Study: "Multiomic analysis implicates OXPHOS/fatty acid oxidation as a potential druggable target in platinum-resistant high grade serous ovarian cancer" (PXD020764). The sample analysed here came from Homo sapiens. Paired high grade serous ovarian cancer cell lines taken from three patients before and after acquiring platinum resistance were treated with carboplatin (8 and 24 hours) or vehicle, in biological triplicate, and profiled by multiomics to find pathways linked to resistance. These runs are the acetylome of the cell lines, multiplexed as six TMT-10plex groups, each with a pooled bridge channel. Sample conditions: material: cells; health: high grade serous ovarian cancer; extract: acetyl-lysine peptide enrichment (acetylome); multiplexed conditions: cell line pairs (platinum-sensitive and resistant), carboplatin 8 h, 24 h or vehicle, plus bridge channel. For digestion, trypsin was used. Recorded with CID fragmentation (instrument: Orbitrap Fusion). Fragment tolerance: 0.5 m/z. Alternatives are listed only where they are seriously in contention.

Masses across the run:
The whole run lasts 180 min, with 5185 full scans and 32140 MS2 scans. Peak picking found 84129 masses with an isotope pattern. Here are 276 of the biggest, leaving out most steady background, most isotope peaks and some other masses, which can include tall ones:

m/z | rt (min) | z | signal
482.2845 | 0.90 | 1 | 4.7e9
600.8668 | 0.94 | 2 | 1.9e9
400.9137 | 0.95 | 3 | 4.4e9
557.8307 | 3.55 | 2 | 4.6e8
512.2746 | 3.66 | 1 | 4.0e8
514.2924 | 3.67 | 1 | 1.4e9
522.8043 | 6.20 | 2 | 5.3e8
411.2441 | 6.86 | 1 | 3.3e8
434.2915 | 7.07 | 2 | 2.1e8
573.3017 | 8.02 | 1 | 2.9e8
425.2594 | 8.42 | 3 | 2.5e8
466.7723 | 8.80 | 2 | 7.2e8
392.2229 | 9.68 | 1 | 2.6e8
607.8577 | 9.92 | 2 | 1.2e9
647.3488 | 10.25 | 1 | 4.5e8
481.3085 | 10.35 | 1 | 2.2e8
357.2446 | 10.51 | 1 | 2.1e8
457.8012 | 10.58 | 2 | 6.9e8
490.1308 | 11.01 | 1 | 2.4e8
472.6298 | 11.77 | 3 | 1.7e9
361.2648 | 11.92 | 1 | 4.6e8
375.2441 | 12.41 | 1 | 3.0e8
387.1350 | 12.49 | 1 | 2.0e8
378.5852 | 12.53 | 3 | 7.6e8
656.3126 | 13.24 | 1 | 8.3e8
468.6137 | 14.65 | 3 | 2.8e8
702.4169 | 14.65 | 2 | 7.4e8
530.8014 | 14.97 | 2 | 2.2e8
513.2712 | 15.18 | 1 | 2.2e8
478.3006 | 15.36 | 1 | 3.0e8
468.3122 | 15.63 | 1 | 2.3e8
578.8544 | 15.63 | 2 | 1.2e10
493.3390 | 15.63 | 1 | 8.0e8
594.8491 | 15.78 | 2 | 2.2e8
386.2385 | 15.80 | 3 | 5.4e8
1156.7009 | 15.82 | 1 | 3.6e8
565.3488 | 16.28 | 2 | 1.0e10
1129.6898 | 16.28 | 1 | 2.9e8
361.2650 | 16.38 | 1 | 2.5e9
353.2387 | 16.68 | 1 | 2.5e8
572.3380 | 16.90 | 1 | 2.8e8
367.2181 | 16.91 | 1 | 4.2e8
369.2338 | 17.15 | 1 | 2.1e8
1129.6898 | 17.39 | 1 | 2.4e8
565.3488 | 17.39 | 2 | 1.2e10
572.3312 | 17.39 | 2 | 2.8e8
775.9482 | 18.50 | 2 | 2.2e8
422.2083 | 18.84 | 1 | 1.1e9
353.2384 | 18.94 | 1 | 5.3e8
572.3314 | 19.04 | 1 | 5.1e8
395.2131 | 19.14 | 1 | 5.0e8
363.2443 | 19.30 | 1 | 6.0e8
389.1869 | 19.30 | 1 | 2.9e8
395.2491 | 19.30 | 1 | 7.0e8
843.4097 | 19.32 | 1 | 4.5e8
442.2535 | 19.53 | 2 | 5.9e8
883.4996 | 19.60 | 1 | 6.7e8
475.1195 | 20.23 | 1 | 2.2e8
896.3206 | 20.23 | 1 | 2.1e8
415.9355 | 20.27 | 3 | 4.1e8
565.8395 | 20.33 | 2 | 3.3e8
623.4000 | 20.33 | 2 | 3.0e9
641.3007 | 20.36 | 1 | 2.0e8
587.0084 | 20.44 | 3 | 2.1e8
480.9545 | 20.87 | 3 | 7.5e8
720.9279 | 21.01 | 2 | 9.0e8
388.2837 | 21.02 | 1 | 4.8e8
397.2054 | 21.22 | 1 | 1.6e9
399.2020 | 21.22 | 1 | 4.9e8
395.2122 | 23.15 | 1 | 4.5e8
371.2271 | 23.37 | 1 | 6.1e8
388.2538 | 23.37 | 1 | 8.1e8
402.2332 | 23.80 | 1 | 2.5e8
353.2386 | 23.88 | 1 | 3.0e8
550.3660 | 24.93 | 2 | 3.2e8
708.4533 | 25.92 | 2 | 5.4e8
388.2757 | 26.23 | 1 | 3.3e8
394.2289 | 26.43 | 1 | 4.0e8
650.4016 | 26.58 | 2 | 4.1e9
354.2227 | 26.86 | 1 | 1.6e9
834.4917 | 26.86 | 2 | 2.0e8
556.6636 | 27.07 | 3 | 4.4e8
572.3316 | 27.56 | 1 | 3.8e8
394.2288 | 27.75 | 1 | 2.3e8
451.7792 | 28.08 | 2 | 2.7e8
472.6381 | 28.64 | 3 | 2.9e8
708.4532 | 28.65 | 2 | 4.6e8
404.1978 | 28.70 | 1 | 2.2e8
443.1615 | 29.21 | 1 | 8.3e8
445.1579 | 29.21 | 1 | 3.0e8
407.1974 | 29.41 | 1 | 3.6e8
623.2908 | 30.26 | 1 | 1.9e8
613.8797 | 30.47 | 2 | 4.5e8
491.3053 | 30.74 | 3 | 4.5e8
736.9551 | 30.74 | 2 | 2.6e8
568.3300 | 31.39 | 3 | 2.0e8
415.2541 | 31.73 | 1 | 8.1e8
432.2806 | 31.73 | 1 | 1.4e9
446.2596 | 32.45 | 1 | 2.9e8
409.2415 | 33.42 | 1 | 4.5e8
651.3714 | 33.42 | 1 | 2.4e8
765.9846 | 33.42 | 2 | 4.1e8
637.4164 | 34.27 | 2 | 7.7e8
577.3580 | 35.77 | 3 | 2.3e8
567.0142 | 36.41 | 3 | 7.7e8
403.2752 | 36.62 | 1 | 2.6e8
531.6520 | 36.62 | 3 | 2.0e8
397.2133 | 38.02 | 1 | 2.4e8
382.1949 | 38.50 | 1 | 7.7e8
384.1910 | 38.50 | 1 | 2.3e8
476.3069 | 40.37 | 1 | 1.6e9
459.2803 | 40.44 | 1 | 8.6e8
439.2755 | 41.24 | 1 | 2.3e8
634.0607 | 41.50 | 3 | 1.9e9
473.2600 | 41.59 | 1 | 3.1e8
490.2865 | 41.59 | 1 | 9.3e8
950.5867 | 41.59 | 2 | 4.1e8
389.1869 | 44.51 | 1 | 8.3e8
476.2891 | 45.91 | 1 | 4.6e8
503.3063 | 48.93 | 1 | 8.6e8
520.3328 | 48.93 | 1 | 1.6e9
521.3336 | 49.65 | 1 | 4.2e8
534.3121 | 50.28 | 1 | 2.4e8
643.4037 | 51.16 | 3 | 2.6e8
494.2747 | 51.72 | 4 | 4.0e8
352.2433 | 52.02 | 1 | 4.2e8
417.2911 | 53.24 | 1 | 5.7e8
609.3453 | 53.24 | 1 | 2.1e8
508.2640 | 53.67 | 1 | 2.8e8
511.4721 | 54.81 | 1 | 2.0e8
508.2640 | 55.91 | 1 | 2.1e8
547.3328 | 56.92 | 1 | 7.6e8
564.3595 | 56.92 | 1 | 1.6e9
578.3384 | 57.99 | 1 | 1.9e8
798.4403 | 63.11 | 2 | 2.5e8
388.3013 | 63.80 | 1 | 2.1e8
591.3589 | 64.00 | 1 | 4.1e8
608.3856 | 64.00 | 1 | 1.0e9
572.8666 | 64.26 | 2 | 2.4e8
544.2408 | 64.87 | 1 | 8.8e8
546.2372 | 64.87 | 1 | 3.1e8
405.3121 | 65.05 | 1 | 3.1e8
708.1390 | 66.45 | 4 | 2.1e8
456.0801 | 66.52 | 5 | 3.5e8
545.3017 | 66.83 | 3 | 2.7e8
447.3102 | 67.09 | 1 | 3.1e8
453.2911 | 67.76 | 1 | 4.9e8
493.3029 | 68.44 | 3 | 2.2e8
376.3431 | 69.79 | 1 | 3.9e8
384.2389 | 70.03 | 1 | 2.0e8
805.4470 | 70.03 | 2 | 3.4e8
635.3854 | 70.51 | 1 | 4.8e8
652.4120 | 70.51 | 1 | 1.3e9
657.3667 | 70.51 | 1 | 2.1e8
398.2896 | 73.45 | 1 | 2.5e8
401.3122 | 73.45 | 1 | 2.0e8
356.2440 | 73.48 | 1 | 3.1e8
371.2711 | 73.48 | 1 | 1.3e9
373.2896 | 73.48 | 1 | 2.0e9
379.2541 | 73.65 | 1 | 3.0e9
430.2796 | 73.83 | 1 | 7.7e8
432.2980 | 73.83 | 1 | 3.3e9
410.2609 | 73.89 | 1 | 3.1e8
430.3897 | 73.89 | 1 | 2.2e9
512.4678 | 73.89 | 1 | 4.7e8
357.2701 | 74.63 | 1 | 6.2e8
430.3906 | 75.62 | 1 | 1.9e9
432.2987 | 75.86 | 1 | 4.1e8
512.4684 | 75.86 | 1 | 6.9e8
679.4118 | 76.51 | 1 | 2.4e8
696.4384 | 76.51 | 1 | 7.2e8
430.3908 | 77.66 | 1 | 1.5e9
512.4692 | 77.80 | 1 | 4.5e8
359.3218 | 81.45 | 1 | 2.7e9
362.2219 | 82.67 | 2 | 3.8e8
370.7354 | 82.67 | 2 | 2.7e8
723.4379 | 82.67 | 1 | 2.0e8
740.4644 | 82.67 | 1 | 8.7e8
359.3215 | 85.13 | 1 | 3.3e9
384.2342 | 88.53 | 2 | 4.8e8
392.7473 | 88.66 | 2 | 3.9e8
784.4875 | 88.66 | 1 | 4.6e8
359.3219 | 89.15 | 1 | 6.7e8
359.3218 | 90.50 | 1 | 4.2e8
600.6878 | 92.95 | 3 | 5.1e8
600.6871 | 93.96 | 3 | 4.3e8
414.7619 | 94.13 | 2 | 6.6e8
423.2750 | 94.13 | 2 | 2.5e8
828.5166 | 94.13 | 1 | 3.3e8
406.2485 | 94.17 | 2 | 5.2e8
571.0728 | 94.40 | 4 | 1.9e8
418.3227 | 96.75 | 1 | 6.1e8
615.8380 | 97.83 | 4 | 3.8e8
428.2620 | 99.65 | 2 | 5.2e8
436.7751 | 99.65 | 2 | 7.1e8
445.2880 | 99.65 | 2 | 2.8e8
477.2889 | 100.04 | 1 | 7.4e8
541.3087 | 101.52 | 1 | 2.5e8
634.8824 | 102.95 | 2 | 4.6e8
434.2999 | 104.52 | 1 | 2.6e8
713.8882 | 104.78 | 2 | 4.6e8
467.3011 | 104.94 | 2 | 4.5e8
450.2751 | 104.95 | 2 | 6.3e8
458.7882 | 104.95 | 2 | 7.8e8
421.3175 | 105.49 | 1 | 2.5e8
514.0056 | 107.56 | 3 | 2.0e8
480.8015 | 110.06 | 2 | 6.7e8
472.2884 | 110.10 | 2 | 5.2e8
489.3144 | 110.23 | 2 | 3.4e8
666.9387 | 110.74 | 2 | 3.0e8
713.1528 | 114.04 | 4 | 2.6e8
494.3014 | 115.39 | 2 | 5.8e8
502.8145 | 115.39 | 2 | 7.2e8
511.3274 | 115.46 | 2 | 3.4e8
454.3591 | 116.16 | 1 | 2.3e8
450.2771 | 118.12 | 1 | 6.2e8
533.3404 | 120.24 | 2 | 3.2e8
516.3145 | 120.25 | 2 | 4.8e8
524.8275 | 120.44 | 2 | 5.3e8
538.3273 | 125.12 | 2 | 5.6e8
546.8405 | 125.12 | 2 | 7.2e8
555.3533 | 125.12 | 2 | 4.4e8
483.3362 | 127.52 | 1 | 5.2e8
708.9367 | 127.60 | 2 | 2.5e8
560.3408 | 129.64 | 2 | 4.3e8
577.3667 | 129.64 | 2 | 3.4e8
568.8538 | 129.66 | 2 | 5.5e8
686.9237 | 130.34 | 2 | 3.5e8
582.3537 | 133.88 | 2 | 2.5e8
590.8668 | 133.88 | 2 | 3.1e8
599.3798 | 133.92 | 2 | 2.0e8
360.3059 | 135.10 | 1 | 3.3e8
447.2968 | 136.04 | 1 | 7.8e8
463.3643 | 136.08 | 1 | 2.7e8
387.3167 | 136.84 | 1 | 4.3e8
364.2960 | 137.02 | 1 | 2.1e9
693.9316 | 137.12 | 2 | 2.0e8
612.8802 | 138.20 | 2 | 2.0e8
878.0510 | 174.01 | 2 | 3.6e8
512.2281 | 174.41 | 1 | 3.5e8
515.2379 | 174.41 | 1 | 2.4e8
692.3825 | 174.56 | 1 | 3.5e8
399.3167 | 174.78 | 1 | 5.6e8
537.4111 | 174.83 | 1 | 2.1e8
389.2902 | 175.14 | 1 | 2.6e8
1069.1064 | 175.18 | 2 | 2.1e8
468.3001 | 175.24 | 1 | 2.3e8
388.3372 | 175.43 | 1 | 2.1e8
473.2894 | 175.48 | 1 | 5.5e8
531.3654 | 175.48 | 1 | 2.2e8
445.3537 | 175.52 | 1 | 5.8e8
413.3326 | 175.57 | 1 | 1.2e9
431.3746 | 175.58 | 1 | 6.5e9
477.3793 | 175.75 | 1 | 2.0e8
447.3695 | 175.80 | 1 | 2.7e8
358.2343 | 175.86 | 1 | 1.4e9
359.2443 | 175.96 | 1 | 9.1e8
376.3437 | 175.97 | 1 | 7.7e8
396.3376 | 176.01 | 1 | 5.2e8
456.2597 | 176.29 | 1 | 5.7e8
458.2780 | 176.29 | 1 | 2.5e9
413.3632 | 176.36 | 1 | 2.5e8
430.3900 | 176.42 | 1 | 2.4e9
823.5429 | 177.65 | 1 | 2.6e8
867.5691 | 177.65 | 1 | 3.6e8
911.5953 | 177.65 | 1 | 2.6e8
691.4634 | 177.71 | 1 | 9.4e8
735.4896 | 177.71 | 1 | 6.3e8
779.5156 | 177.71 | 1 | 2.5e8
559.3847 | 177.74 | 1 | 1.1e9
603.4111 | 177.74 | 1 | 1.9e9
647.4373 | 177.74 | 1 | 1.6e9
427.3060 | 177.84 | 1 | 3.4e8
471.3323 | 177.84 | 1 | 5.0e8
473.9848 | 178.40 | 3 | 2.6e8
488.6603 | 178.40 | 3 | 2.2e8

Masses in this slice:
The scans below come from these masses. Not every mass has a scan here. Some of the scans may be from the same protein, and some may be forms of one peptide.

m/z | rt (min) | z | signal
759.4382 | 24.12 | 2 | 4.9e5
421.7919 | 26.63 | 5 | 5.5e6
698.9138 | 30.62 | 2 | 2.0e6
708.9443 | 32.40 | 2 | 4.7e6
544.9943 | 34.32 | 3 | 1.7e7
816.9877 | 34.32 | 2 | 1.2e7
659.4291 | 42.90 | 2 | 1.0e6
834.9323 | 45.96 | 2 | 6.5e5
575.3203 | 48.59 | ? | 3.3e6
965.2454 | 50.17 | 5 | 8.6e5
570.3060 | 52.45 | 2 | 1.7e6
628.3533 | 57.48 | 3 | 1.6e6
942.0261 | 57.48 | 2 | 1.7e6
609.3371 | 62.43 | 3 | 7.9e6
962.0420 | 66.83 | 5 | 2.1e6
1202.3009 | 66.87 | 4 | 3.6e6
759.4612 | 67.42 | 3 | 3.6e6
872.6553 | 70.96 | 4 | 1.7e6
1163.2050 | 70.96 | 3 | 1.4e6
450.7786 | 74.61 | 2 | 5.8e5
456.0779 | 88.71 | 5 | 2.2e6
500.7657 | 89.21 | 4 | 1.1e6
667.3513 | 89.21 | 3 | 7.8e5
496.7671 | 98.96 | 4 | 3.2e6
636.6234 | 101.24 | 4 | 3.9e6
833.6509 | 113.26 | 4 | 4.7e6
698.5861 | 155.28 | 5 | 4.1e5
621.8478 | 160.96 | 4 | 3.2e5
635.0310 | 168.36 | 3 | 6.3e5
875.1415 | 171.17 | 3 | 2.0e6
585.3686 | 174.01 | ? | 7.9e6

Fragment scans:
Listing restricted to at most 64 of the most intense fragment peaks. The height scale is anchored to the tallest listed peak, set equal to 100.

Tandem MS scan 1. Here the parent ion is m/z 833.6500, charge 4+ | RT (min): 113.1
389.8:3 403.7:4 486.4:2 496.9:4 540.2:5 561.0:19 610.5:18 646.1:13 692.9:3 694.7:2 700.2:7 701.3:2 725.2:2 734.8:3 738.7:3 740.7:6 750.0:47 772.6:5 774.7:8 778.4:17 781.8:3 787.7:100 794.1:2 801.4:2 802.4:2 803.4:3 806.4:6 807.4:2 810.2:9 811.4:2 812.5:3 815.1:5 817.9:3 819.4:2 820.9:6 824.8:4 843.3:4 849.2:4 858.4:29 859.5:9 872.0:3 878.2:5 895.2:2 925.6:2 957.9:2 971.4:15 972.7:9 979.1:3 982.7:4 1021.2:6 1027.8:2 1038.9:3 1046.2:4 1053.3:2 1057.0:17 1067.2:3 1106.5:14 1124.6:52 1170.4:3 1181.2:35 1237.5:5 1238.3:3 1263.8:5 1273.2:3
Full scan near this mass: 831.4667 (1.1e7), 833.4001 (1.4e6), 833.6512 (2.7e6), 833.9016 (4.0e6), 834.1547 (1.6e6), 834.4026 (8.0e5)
Assignments: b6++ 403.7 | y4 540.2 | b8++ 561.0 | b9++ 610.5 | b10++ 646.1 | y5 700.2 | y5 isotope 701.3 | b18+++ 750.0 | b12++ or y20-H2O+++ 774.7 | a6 778.4 | b19+++ 787.7 | b6 806.4 | b6 isotope 807.4 | y7 858.4 | y7 isotope 859.5 | y8 971.4 | y18++ 1057.0 | b17++ 1067.2 | y19++ 1106.5 | b18++ 1124.6 | b19++ 1181.2 | b21++ 1273.2
Match: [+229.1629]-GHEGPVWQVAWAHPMYGN[+0.9840]ILASC[+57.0215]SYDR
Match confidence: 60%
Also possible: [+229.1629]-GHEGPVWQ[+0.9840]VAWAHPMYGNILASC[+57.0215]SYDR (10%); none of these (30%)
The fragments leave the site open.
From: Protein SEC13 homolog (SEC13, P55735), if the peptide is right

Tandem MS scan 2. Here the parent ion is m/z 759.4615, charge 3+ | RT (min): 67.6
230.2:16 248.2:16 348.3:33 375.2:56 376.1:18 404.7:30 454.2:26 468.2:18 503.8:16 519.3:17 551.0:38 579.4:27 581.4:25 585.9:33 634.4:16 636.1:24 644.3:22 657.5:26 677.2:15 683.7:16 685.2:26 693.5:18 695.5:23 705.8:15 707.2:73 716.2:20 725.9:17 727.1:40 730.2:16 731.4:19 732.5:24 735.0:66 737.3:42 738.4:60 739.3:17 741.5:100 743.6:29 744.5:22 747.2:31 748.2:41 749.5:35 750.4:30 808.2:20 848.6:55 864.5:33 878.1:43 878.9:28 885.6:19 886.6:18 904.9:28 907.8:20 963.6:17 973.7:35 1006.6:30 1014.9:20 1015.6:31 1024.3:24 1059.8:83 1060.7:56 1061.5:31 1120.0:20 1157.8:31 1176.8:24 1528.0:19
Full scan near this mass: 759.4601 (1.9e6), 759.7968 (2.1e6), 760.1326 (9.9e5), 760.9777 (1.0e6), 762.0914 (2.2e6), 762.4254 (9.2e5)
Assignments: b7++ 579.4 | y10++ or b15+++ 634.4 | b8++ 657.5 | b9++ 707.2 | y13-H2O++ 731.4 | y5-H2O 732.5 | y7 864.5 | b14++ 907.8 | y8 963.6 | b7 1157.8
Match: [+229.1629]-LPK[+229.1629]GVGFRVGGETGSK[+229.1629]
Match confidence: 99%
From: Peptidyl-glycine alpha-amidating monooxygenase (PAM, P19021)

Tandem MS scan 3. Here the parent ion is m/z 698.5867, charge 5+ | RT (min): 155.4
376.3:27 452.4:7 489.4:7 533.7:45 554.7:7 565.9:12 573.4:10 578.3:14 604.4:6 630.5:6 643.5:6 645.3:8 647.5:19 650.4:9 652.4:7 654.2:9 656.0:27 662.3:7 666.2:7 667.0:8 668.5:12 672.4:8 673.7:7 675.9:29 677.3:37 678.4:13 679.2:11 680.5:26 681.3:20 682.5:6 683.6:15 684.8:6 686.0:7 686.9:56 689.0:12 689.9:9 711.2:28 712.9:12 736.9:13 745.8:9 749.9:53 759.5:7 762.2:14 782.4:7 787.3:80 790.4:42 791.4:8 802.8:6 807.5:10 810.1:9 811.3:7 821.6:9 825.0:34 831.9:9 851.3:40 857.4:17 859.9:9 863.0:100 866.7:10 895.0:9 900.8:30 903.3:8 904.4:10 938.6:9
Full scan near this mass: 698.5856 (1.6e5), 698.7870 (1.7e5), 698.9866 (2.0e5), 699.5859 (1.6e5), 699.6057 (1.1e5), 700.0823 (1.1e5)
Assignments: no ion series assigned
Match: unidentified

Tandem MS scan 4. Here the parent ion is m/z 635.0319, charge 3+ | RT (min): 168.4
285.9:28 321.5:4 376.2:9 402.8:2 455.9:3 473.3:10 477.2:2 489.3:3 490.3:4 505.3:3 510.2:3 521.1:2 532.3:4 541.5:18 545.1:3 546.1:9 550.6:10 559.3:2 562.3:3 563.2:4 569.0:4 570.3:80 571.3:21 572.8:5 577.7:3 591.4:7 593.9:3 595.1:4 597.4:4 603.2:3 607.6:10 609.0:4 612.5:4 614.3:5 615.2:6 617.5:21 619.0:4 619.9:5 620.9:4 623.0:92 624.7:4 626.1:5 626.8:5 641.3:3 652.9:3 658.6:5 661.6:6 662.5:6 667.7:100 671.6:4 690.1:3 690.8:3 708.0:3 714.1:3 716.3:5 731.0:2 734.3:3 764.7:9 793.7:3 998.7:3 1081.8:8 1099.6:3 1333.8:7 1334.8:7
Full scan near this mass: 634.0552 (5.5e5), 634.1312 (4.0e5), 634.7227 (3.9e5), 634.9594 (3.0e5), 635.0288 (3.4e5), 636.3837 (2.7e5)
Assignments: y3++ 285.9 | y1 376.2 | y2 473.3 | b7-H2O++ 541.5 | b7++ 550.6 | y3 570.3 | b8-H2O++ 623.0 | y4 641.3 | b9++ 667.7 | b11++ 764.7 | b6 998.7 | b7 1099.6 | b9 1333.8 | b9 isotope 1334.8
Match: [+229.1629]-VFLDFFTYAPPK[+229.1629]
Match confidence: 99%
From: Pumilio homolog 3 (PUM3, Q15397)

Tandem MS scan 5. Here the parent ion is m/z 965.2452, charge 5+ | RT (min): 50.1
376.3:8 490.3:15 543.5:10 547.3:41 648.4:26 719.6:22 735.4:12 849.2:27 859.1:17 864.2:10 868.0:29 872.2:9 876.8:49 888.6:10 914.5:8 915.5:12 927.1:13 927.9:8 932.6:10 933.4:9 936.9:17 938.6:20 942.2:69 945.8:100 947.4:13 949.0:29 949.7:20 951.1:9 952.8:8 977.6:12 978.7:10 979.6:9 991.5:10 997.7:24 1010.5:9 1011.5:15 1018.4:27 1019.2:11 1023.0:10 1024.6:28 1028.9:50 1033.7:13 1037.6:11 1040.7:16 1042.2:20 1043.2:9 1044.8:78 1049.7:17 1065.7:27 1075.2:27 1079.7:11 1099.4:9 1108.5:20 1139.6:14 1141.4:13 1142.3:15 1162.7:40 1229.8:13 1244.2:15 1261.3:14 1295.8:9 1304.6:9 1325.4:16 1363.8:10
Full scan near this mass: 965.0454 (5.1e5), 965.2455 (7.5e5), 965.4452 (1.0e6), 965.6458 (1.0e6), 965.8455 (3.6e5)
Assignments: y1 376.3 | y2 490.3 | y3 547.3 | y4 or b4 648.4 | y5 735.4 | y12++ 876.8 | b7 915.5 | y13++ 927.1 | y15++ 1042.2 | b18++ 1075.2 | b19++ 1139.6 | b28+++ 1162.7
Match: [+229.1629]-DSESAPVK[+42.0106]GGTM[+15.9949]TDLDEQEDESMETTGK[+229.1629]DEDENSTGNK[+229.1629]
Match confidence: 85%
Also possible: [+229.1629]-DSESAPVK[+42.0106]GGTMTDLDEQEDESM[+15.9949]ETTGK[+229.1629]DEDENSTGNK[+229.1629] (15%)
The fragments leave the site open.
From: SWI/SNF complex subunit SMARCC2 (SMARCC2, Q8TAQ2)

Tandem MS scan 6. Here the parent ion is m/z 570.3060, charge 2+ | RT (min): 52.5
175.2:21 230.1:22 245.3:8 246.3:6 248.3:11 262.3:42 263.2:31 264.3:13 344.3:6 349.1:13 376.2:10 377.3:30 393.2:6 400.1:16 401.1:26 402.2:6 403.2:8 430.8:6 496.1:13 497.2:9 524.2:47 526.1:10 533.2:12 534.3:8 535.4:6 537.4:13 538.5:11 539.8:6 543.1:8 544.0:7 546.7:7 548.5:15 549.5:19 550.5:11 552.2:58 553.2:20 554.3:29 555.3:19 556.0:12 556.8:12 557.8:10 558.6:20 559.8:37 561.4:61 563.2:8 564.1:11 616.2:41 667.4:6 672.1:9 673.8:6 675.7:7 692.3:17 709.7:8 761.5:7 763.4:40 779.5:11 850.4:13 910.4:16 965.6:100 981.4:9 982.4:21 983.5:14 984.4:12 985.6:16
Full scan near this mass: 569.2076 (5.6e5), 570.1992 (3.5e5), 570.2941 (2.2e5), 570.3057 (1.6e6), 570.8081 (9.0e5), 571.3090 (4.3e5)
Assignments: y1 175.2 | y3-NH3 344.3 | a1 349.1 | b1 377.3 | b2 524.2 | p-H2O++ 561.4 | y6 616.2 | b4 692.3 | b5-H2O 761.5 | y7 763.4 | b5 779.5 | b6 850.4 | b7 965.6
Match: [+229.1629]-FFPASADR
Match confidence: 85%
Also possible: none of these (15%)
From: Protein disulfide-isomerase (P4HB, P07237)

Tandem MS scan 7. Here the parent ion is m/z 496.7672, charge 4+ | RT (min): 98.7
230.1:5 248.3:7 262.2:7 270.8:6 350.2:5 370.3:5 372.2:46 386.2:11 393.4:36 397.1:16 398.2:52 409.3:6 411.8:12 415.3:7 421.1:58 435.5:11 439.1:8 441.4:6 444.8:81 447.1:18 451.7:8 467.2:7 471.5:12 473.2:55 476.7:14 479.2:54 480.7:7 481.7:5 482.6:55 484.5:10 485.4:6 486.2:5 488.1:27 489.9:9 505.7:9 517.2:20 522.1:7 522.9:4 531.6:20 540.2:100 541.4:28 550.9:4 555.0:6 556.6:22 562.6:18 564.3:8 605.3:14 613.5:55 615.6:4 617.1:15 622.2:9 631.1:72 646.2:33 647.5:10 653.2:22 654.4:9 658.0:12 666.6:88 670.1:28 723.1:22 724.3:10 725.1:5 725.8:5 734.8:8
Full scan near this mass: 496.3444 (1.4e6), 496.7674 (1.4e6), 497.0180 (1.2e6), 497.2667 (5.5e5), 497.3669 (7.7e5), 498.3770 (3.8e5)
Assignments: y2 262.2 | b2 386.2 | b9+++ 421.1 | b10+++ 444.8 | b7++ 505.7 | b3 517.2 | y4 540.2 | y4 isotope 541.4 | y10++ 613.5 | b9++ 631.1 | b4 646.2 | y5 653.2 | y5 isotope 654.4 | b10++ 666.6 | y11++ 670.1 | b11++ 723.1
Match: [+229.1629]-VGMEINHLHALFMSR
Match confidence: 99%
From: SEC23-interacting protein (SEC23IP, Q9Y6Y8)

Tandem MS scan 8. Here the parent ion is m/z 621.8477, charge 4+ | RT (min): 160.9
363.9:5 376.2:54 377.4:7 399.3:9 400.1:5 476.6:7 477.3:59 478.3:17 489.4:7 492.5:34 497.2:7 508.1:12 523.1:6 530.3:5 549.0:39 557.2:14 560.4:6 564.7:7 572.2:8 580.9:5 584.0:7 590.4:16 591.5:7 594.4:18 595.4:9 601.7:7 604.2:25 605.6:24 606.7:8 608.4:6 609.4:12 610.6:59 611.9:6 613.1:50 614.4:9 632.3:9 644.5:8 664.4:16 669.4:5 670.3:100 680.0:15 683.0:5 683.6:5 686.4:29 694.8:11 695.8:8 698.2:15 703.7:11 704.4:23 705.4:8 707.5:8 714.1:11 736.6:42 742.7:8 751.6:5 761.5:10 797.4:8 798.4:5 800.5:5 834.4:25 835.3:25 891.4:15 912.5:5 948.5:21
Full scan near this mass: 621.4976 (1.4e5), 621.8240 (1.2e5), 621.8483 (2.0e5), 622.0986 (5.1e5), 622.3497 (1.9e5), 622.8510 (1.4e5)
Assignments: y1 376.2 | y1 isotope 377.4 | b5++ 399.3 | y2 477.3 | y2 isotope 478.3 | b6++ 492.5 | b7++ 549.0 | y3 590.4 | y3 isotope 591.5 | b3 613.1 | b9++ 670.3 | y10++ 694.8 | y4 704.4 | y4 isotope 705.4 | b10++ 714.1 | y11++ 751.6 | b11-H2O++ 761.5 | b5 797.4 | b5 isotope 798.4 | b12++ 834.4 | b13++ 891.4
Match: [+229.1629]-HDMLAWINESLQLNLTK[+229.1629]
Match confidence: 99%
From: Microtubule-associated protein RP/EB family member 1 (MAPRE1, Q15691)

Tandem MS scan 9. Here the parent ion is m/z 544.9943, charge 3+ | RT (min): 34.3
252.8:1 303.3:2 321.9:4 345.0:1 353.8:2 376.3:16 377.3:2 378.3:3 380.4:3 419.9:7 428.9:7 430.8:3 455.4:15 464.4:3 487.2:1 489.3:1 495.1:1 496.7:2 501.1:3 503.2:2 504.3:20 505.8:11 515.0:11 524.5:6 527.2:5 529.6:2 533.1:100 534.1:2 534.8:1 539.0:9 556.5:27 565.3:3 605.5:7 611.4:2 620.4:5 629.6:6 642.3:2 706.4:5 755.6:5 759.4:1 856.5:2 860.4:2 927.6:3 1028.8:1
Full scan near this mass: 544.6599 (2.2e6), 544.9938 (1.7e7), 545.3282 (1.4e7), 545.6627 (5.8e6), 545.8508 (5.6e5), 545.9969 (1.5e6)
Assignments: b3++ 321.9 | y4++ 353.8 | y1 376.3 | y1 isotope 377.3 | b4++ 378.3 | y5-H2O++ 380.4 | b5-H2O++ 419.9 | b5++ 428.9 | b2-NH3 or b6-H2O++ 455.4 | b6++ 464.4 | y2 504.3 | b7-H2O++ 505.8 | b7++ 515.0 | p-H2O+++ 539.0 | b8-H2O++ 556.5 | b8++ 565.3 | y3 605.5 | b9-H2O++ 620.4 | b9++ 629.6 | b3 642.3 | y4 706.4 | b4 755.6 | b5 856.5 | b6 927.6
Match: [+229.1629]-NQK[+42.0106]LTATTQK[+229.1629]
Match confidence: 99%
From: Nucleoprotein TPR (TPR, P12270)

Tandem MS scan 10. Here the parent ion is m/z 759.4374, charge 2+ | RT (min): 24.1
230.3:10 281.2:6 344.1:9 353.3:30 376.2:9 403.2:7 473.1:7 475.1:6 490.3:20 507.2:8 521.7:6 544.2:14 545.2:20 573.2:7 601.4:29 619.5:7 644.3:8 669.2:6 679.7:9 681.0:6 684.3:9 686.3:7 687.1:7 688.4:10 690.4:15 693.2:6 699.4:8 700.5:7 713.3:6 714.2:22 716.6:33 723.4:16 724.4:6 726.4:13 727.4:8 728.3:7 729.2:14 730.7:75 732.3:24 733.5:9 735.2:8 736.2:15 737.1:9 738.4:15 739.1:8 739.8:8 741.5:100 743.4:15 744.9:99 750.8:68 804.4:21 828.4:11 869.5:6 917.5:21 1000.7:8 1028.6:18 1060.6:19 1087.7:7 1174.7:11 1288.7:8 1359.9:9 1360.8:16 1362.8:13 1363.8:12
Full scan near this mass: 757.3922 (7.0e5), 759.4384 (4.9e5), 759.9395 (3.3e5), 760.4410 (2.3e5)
Assignments: b1 344.1 | y1 376.2 | a2 403.2 | y2 490.3 | y7++ 544.2 | a3 573.2 | b3 601.4 | y3 619.5 | a4 686.3 | y4 690.4 | b4 714.2 | p-H2O++ 750.8 | y5 804.4 | b5 828.4 | y6 917.5 | b7 1028.6 | y7 1087.7 | y8 1174.7
Match: [+229.1629]-NSK[+42.0106]INAENK[+229.1629]
Match confidence: 99%
From: G2/mitotic-specific cyclin-B1 (CCNB1, P14635)

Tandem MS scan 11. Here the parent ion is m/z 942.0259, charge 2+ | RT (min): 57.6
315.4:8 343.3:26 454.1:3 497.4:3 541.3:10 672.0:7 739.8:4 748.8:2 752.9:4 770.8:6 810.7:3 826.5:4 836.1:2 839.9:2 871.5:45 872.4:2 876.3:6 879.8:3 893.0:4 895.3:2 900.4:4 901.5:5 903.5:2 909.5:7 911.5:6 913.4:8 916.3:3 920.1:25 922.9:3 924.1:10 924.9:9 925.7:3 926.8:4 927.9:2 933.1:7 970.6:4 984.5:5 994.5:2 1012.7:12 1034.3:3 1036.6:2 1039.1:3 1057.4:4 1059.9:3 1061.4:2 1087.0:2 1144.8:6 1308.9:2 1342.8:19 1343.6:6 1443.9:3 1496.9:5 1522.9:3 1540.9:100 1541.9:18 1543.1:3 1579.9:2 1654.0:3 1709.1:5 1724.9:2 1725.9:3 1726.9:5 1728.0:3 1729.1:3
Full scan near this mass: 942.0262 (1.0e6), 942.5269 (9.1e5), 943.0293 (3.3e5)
Assignments: a1 315.4 | b1 343.3 | b3 541.3 | y12++ 672.0 | b6 826.5 | y7 871.5 | y7 isotope 872.4 | p-H2O++ 933.1 | y8 970.6 | b8-H2O 994.5 | b8 1012.7 | y10 1144.8 | b11 1308.9 | y12 1342.8 | y13 1443.9 | y14-H2O 1522.9 | y14 1540.9 | y14 isotope 1541.9 | b13 1579.9 | b14 1709.1
Match: [+229.1629]-LPTPTSSVPAQK[+42.0106]TER
Match confidence: 99%
From: WW domain-containing adapter protein with coiled-coil (WAC, Q9BTA9)

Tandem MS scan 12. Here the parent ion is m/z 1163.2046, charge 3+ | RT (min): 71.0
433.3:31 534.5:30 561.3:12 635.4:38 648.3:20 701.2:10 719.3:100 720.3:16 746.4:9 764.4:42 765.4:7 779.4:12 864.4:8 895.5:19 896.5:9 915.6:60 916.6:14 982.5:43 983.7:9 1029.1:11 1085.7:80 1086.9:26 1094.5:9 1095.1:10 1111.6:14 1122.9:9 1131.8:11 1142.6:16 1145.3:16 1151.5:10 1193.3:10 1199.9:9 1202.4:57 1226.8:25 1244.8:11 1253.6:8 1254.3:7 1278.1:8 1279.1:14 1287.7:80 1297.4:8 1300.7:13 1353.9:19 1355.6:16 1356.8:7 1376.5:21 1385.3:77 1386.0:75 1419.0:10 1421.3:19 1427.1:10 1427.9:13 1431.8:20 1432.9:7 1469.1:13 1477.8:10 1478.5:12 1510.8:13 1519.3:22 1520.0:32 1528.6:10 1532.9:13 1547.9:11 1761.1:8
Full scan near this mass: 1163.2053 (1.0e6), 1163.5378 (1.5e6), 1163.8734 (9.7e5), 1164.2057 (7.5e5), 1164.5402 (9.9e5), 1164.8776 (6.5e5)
Assignments: y2 433.3 | y3 or b8-H2O++ 534.5 | b3 561.3 | y4 635.4 | b4 648.3 | b5 719.3 | b5 isotope 720.3 | y5-H2O 746.4 | y5 764.4 | y5 isotope 765.4 | y13++ 864.4 | y6 895.5 | y6 isotope 896.5 | b7 915.6 | b7 isotope 916.6 | y7 982.5 | y16++ 1029.1 | b8 or y17-H2O++ 1085.7 | y17++ or y8-NH3 1094.5 | y8 1111.6 | b19++ 1131.8 | b9 1142.6 | y18++ 1145.3 | y20-H2O++ 1193.3 | y20++ 1202.4 | b21-H2O++ 1244.8 | b21++ 1253.6 | y21-H2O++ 1278.1 | b22++ 1297.4 | b11 1300.7 | y10 1355.6 | y10 isotope 1356.8 | y23++ 1385.3 | b24++ 1427.1 | b12 1431.8 | b12 isotope 1432.9 | b25++ 1477.8 | b26-H2O++ 1519.3 | y26++ or b26++ 1528.6 | b13 1532.9 | b27-H2O++ 1547.9 | b15 1761.1
Match: [+229.1629]-DSESAPVK[+42.0106]GGTMTDLDEQEDESMETTGK[+229.1629]
Match confidence: 99%
From: SWI/SNF complex subunit SMARCC2 (SMARCC2, Q8TAQ2)

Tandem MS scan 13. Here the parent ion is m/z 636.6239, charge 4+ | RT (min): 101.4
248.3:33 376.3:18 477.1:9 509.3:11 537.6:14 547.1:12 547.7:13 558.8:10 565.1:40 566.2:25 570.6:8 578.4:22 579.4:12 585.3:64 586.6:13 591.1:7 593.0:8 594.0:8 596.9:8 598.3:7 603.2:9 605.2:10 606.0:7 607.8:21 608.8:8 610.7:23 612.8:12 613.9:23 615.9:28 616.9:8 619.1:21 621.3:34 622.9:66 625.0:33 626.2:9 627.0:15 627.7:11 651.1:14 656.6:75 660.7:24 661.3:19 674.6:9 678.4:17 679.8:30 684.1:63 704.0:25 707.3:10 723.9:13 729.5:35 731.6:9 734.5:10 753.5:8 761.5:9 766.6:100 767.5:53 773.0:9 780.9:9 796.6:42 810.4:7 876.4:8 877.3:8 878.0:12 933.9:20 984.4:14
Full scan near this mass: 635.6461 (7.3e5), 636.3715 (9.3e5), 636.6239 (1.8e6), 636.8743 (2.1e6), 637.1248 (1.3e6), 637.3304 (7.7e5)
Assignments: no ion series assigned
Match: not identified

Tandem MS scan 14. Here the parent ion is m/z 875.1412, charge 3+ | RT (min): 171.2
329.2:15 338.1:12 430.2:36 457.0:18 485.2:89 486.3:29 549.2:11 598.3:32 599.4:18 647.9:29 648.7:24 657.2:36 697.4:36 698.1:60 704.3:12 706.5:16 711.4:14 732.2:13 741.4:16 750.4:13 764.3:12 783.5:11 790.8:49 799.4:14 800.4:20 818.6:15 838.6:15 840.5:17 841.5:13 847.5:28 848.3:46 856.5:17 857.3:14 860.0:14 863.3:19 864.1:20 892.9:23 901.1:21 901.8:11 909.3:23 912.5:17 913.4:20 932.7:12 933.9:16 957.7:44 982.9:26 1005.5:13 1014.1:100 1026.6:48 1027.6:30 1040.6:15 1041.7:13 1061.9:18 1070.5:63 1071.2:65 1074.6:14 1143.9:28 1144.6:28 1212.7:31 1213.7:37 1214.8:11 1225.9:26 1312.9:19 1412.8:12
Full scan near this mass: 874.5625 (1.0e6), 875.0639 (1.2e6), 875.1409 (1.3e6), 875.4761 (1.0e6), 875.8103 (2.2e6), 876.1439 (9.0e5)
Assignments: b1 329.2 | y2 338.1 | b2 430.2 | y3 485.2 | y3 isotope 486.3 | y4 598.3 | b12++ 657.2 | b13-H2O++ 697.4 | b13++ 706.5 | y5 711.4 | b14++ 750.4 | y12++ 764.3 | b15-H2O++ 790.8 | b7 or b15++ 799.4 | y6 840.5 | y14++ 856.5 | b16++ 892.9 | b8 912.5 | y15++ 913.4 | y7 1026.6 | y7 isotope 1027.6 | b9 1040.6 | b19++ 1070.5 | b20++ 1143.9 | y9 1212.7 | b12 1312.9
Match: [+229.1629]-VTPGSGALQGQSVSVWELLFYR
Match confidence: 99%
From: Epiplakin (EPPK1, P58107)

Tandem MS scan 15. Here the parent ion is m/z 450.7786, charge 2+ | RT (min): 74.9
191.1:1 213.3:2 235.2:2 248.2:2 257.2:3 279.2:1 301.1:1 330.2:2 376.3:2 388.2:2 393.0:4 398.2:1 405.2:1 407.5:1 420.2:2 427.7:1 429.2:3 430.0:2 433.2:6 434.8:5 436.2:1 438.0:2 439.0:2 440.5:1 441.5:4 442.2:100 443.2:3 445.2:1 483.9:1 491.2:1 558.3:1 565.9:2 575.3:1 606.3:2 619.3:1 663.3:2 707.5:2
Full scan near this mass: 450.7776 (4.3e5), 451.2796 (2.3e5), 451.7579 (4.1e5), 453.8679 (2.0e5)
Assignments: no ion series assigned
Match: unidentified

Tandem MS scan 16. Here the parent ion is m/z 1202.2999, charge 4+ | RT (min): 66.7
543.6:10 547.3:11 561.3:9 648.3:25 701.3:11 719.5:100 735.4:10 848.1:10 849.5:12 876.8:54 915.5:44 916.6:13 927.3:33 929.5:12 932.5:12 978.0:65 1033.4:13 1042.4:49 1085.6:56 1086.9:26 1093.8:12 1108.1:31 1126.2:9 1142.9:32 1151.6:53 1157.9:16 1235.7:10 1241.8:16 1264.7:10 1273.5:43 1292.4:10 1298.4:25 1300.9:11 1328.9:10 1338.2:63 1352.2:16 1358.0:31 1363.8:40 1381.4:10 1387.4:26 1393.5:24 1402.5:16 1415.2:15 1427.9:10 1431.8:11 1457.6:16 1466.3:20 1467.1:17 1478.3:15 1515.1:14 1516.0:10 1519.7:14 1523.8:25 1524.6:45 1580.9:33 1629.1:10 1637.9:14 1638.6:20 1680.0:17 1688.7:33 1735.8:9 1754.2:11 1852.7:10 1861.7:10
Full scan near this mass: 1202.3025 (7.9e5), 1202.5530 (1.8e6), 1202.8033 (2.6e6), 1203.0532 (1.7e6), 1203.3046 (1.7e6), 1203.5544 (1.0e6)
Against scan 5, the neutral mass is about 16.02 Da lighter. The peaks in common include scan 5's b7, y5, y12++, y13++ and y15++.
Assignments: b8++ 543.6 | y3 or y8++ 547.3 | b3 561.3 | b4 or y4 648.3 | b5-H2O 701.3 | b5 719.5 | y5 735.4 | y11++ 848.1 | y6 849.5 | y12++ 876.8 | b7 915.5 | b7 isotope 916.6 | y13++ 927.3 | y15++ 1042.4 | b8 1085.6 | y8 1093.8 | y26+++ 1126.2 | b9 1142.9 | y19++ 1273.5 | y20-H2O++ 1328.9 | b33+++ 1358.0 | b12 1431.8 | y22++ 1466.3 | y23++ 1523.8 | y25++ 1637.9 | y26++ 1688.7 | y27++ 1754.2 | y30++ 1861.7
Match: [+229.1629]-DSESAPVK[+42.0106]GGTMTDLDEQEDESMETTGK[+229.1629]DEDENSTGNK[+229.1629]
Match confidence: 99%
From: SWI/SNF complex subunit SMARCC2 (SMARCC2, Q8TAQ2)

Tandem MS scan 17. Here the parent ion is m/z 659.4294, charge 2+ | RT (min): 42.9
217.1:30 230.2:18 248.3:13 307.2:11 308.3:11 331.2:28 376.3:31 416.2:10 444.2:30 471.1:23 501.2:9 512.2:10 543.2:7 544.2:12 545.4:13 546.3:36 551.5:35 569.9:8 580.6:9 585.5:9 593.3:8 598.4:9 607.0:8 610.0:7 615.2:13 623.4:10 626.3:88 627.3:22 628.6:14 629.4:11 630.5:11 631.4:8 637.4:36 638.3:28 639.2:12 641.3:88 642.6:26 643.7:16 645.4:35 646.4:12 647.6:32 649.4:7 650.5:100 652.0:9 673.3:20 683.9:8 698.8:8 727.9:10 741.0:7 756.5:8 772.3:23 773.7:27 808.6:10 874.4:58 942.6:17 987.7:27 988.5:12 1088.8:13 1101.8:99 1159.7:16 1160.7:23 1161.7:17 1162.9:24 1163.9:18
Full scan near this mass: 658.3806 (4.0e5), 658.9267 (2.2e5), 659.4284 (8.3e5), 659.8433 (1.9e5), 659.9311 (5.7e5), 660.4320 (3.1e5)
Assignments: b1 331.2 | y1 376.3 | a2 416.2 | b2 444.2 | b3 545.4 | y2 546.3 | y3 645.4 | y3 isotope 646.4 | p-H2O++ 650.5 | b4 673.3 | y4-NH3 756.5 | b5 772.3 | y4 773.7 | y5 874.4 | b6 942.6 | y6 987.7 | y6 isotope 988.5
Match: [+229.1629]-TITQVK[+42.0106]K[+229.1629]
Match confidence: 99%
From: Nucleoprotein TPR (TPR, P12270)

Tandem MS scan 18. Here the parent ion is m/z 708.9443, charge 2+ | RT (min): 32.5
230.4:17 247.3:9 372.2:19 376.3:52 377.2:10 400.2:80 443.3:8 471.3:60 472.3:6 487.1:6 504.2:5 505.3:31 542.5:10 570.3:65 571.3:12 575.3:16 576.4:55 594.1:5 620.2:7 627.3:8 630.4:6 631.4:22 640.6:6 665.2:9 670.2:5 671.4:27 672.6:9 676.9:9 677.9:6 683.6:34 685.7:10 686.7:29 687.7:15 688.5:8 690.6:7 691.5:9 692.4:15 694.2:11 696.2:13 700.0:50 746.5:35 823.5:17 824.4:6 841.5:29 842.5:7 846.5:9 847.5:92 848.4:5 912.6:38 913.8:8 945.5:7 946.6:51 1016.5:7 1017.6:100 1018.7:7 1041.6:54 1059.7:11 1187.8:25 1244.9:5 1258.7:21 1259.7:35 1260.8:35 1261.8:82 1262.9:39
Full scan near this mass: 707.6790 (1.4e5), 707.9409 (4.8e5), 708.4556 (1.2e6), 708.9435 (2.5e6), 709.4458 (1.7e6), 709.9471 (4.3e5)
Assignments: a1 372.2 | y1 376.3 | y1 isotope 377.2 | b1 400.2 | a2 443.3 | b2 471.3 | b2 isotope 472.3 | a3 542.5 | b3 570.3 | b3 isotope 571.3 | b4 683.6 | p-H2O++ 700.0 | y5 847.5 | y5 isotope 848.4 | y6 946.6 | y7 1017.6 | y7 isotope 1018.7 | b7 1041.6
Match: [+229.1629]-K[+42.0106]AVLETQK[+229.1629]
Match confidence: 70%
Also possible: none of these (30%)
From: Putative uncharacterized protein C8orf89 (C8orf89, P0DMQ9), if the peptide is right

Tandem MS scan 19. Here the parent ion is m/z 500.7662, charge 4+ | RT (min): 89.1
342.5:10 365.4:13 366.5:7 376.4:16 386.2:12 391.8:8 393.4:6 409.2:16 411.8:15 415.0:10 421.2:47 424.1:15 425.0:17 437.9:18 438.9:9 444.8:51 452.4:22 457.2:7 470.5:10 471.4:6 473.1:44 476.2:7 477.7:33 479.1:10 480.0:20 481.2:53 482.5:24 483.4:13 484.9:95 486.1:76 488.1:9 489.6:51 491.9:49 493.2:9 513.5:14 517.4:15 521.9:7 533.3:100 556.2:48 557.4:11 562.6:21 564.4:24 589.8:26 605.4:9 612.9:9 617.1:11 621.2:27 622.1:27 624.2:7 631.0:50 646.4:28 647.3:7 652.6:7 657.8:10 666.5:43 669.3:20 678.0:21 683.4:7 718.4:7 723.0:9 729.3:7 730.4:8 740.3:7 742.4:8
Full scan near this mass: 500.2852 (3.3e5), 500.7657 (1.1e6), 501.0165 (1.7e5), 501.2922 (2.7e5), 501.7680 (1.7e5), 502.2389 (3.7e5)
Compared with scan 7, the neutral mass is about 16.00 Da heavier. Recurring here: that scan's b2, b3, b4, b9++, b9+++, b10++, b10+++ and b11++. Shifted by that mass, divided by the ion's charge: scan 7's y4 to 556.2, y5 to 669.3, y10++ to 621.2, y11++ to 678.0.
Assignments: b2 386.2 | y3 409.2 | b9+++ 421.2 | b10+++ 444.8 | b3 517.4 | y4 556.2 | b8++ 562.6 | y9++ 564.4 | y10++ 621.2 | b9++ 631.0 | b4 646.4 | b4 isotope 647.3 | b10++ 666.5 | y5 669.3 | y11++ 678.0 | b11++ 723.0 | y6 740.3
Match: [+229.1629]-VGMEINHLHALFM[+15.9949]SR
Match confidence: 99%
From: SEC23-interacting protein (SEC23IP, Q9Y6Y8)

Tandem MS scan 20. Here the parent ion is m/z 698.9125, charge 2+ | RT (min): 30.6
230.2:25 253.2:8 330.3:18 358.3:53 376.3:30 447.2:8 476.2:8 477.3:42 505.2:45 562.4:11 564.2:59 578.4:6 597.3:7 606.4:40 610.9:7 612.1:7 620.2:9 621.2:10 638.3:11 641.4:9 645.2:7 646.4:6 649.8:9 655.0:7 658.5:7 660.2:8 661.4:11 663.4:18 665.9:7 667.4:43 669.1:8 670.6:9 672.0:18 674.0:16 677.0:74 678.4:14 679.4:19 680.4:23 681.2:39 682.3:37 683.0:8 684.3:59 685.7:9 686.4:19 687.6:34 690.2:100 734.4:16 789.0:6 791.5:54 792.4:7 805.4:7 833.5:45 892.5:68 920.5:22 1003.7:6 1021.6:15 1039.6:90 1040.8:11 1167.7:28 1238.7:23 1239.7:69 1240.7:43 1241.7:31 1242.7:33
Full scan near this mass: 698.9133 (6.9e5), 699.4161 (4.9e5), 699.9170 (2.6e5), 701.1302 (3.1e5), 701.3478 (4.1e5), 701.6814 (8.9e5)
Assignments: a1 330.3 | b1 358.3 | y1 376.3 | a2 or y2 477.3 | b2 505.2 | y3 564.2 | a3 578.4 | b3 606.4 | b4 663.4 | p-H2O++ 690.2 | y4 734.4 | y5 791.5 | y5 isotope 792.4 | a5 805.4 | b5 833.5 | y6 892.5 | b6 920.5 | b7-H2O 1003.7 | b7 1021.6 | y7 1039.6 | y7 isotope 1040.8
Match: [+229.1629]-QFTGK[+42.0106]STK[+229.1629]
Match confidence: 99%
From: Pumilio homolog 3 (PUM3, Q15397)

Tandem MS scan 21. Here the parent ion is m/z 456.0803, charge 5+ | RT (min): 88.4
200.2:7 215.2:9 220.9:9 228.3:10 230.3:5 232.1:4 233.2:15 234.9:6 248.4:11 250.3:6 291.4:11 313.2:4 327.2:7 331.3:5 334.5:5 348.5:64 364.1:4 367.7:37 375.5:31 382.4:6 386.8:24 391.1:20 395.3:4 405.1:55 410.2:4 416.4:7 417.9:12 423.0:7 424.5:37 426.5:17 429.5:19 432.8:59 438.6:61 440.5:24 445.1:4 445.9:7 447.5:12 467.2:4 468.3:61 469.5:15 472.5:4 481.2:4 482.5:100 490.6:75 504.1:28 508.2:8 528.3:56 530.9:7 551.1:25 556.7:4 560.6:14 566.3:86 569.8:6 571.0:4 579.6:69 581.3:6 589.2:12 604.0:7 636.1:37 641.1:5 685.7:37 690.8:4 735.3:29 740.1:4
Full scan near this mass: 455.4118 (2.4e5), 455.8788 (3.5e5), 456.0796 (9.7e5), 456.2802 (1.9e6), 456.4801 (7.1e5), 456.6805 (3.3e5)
Assignments: b2++ 220.9 | b8+++ 438.6 | b2 440.5 | y8++ 482.5 | y9++ 560.6 | b7++ 579.6
Match: [+229.1629]-LPK[+229.1629]GVGFRVGGETGSK[+229.1629]
Match confidence: 40%
Also possible: none of these (60%)
From: Peptidyl-glycine alpha-amidating monooxygenase (PAM, P19021), if the peptide is right

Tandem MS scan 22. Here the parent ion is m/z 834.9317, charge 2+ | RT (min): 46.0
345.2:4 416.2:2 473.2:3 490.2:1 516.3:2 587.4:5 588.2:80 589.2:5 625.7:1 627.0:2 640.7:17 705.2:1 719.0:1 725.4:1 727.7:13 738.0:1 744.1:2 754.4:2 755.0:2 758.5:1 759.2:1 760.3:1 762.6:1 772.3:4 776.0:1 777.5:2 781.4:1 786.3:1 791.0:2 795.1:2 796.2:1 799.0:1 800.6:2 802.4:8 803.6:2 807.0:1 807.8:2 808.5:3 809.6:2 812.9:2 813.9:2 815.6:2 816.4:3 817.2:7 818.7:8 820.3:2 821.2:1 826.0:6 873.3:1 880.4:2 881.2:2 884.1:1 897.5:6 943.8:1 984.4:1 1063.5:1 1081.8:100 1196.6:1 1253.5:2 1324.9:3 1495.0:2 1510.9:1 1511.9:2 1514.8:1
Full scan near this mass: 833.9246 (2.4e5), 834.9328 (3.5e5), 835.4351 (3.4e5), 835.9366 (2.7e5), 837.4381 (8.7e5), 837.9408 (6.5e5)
Assignments: b1 345.2 | b2 416.2 | b3 473.2 | b4 588.2 | b6 772.3 | p-H2O++ 826.0 | y7-NH3 880.4 | y7 897.5 | y9 1081.8 | y12 1324.9
Match: [+229.1629]-DAGDPSPPNK[+42.0106]MLR
Match confidence: 99%
From: WW domain-containing adapter protein with coiled-coil (WAC, Q9BTA9)

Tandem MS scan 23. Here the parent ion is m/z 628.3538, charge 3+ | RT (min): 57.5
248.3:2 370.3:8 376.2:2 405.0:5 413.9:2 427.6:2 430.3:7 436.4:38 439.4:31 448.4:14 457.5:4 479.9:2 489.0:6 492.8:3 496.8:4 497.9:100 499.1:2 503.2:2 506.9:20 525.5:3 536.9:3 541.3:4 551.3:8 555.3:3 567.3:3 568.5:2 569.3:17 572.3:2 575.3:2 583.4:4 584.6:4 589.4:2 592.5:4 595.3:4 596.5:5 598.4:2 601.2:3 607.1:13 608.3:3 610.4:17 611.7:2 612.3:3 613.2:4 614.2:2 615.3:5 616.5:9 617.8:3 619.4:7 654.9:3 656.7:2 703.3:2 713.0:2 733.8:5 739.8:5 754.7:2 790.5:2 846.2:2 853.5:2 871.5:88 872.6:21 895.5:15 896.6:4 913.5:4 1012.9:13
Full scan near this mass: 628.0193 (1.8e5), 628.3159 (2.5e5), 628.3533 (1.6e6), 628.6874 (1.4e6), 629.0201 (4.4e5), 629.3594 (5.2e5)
Assignments: y7++ 436.4 | b7-H2O++ or y12+++ 448.4 | b7++ 457.5 | b8-H2O++ 497.9 | b8++ 506.9 | y4 575.3 | a4 610.4 | y7 871.5 | y7 isotope 872.6 | b7-H2O 895.5 | b7-H2O isotope 896.6 | b7 913.5 | b8 1012.9
Match: [+229.1629]-LPTPTSSVPAQK[+42.0106]TER
Match confidence: 99%
From: WW domain-containing adapter protein with coiled-coil (WAC, Q9BTA9)

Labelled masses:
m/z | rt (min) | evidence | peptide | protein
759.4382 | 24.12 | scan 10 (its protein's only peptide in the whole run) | [+229.1629]-NSK[+42.0106]INAENK[+229.1629] | CCNB1 (rests on one peptide)
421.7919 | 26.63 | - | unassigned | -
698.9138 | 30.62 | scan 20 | [+229.1629]-QFTGK[+42.0106]STK[+229.1629] | PUM3
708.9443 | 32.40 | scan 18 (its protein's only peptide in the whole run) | [+229.1629]-K[+42.0106]AVLETQK[+229.1629] (uncertain) | C8orf89, if the peptide is right (rests on one peptide)
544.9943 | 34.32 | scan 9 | [+229.1629]-NQK[+42.0106]LTATTQK[+229.1629] | TPR
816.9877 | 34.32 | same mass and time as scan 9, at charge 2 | [+229.1629]-NQK[+42.0106]LTATTQK[+229.1629] | TPR
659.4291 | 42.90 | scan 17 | [+229.1629]-TITQVK[+42.0106]K[+229.1629] | TPR
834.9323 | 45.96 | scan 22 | [+229.1629]-DAGDPSPPNK[+42.0106]MLR | WAC
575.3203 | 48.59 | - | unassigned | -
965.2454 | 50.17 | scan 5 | [+229.1629]-DSESAPVK[+42.0106]GGTM[+15.9949]TDLDEQEDESMETTGK[+229.1629]DEDENSTGNK[+229.1629] (site uncertain) | SMARCC2
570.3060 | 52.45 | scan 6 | [+229.1629]-FFPASADR | P4HB
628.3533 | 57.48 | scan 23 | [+229.1629]-LPTPTSSVPAQK[+42.0106]TER | WAC
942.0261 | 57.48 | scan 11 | [+229.1629]-LPTPTSSVPAQK[+42.0106]TER | WAC
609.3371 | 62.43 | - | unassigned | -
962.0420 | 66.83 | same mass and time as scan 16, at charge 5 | [+229.1629]-DSESAPVK[+42.0106]GGTMTDLDEQEDESMETTGK[+229.1629]DEDENSTGNK[+229.1629] | SMARCC2
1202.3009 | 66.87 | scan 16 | [+229.1629]-DSESAPVK[+42.0106]GGTMTDLDEQEDESMETTGK[+229.1629]DEDENSTGNK[+229.1629] | SMARCC2
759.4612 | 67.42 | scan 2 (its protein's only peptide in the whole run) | [+229.1629]-LPK[+229.1629]GVGFRVGGETGSK[+229.1629] | PAM (rests on one peptide)
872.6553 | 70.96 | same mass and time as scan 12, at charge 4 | [+229.1629]-DSESAPVK[+42.0106]GGTMTDLDEQEDESMETTGK[+229.1629] | SMARCC2
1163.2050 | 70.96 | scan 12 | [+229.1629]-DSESAPVK[+42.0106]GGTMTDLDEQEDESMETTGK[+229.1629] | SMARCC2
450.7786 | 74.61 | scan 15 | unassigned | -
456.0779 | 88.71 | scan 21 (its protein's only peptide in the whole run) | [+229.1629]-LPK[+229.1629]GVGFRVGGETGSK[+229.1629] (only a guess) | PAM, if the peptide is right (rests on one peptide)
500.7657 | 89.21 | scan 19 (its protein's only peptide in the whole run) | [+229.1629]-VGMEINHLHALFM[+15.9949]SR | SEC23IP (rests on one peptide)
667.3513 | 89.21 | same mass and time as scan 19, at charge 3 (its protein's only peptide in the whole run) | [+229.1629]-VGMEINHLHALFM[+15.9949]SR | SEC23IP (rests on one peptide)
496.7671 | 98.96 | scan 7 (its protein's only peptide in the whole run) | [+229.1629]-VGMEINHLHALFMSR | SEC23IP (rests on one peptide)
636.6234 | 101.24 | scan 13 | unassigned | -
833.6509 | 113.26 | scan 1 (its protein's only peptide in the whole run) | [+229.1629]-GHEGPVWQVAWAHPMYGN[+0.9840]ILASC[+57.0215]SYDR (uncertain) | SEC13, if the peptide is right (rests on one peptide)
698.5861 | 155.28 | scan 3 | unassigned | -
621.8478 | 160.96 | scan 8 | [+229.1629]-HDMLAWINESLQLNLTK[+229.1629] | MAPRE1
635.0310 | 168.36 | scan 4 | [+229.1629]-VFLDFFTYAPPK[+229.1629] | PUM3
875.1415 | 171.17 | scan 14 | [+229.1629]-VTPGSGALQGQSVSVWELLFYR | EPPK1
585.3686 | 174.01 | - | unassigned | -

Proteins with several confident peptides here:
- Scans 4 and 20: 2 peptides of Pumilio homolog 3 (PUM3, Q15397). These scans cover residues 8-15 and 331-342 of its 648 residues.
- Scans 5, 12 and 16: 2 peptides of SWI/SNF complex subunit SMARCC2 (SMARCC2, Q8TAQ2). These scans cover residues 366-403 of its 1214 residues.
- Scans 9 and 17: 2 peptides of Nucleoprotein TPR (TPR, P12270). These scans cover residues 746-755 and 1430-1436 of its 2363 residues.
- Scans 11, 22 and 23: 2 peptides of WW domain-containing adapter protein with coiled-coil (WAC, Q9BTA9). These scans cover residues 48-60 and 291-305 of its 647 residues.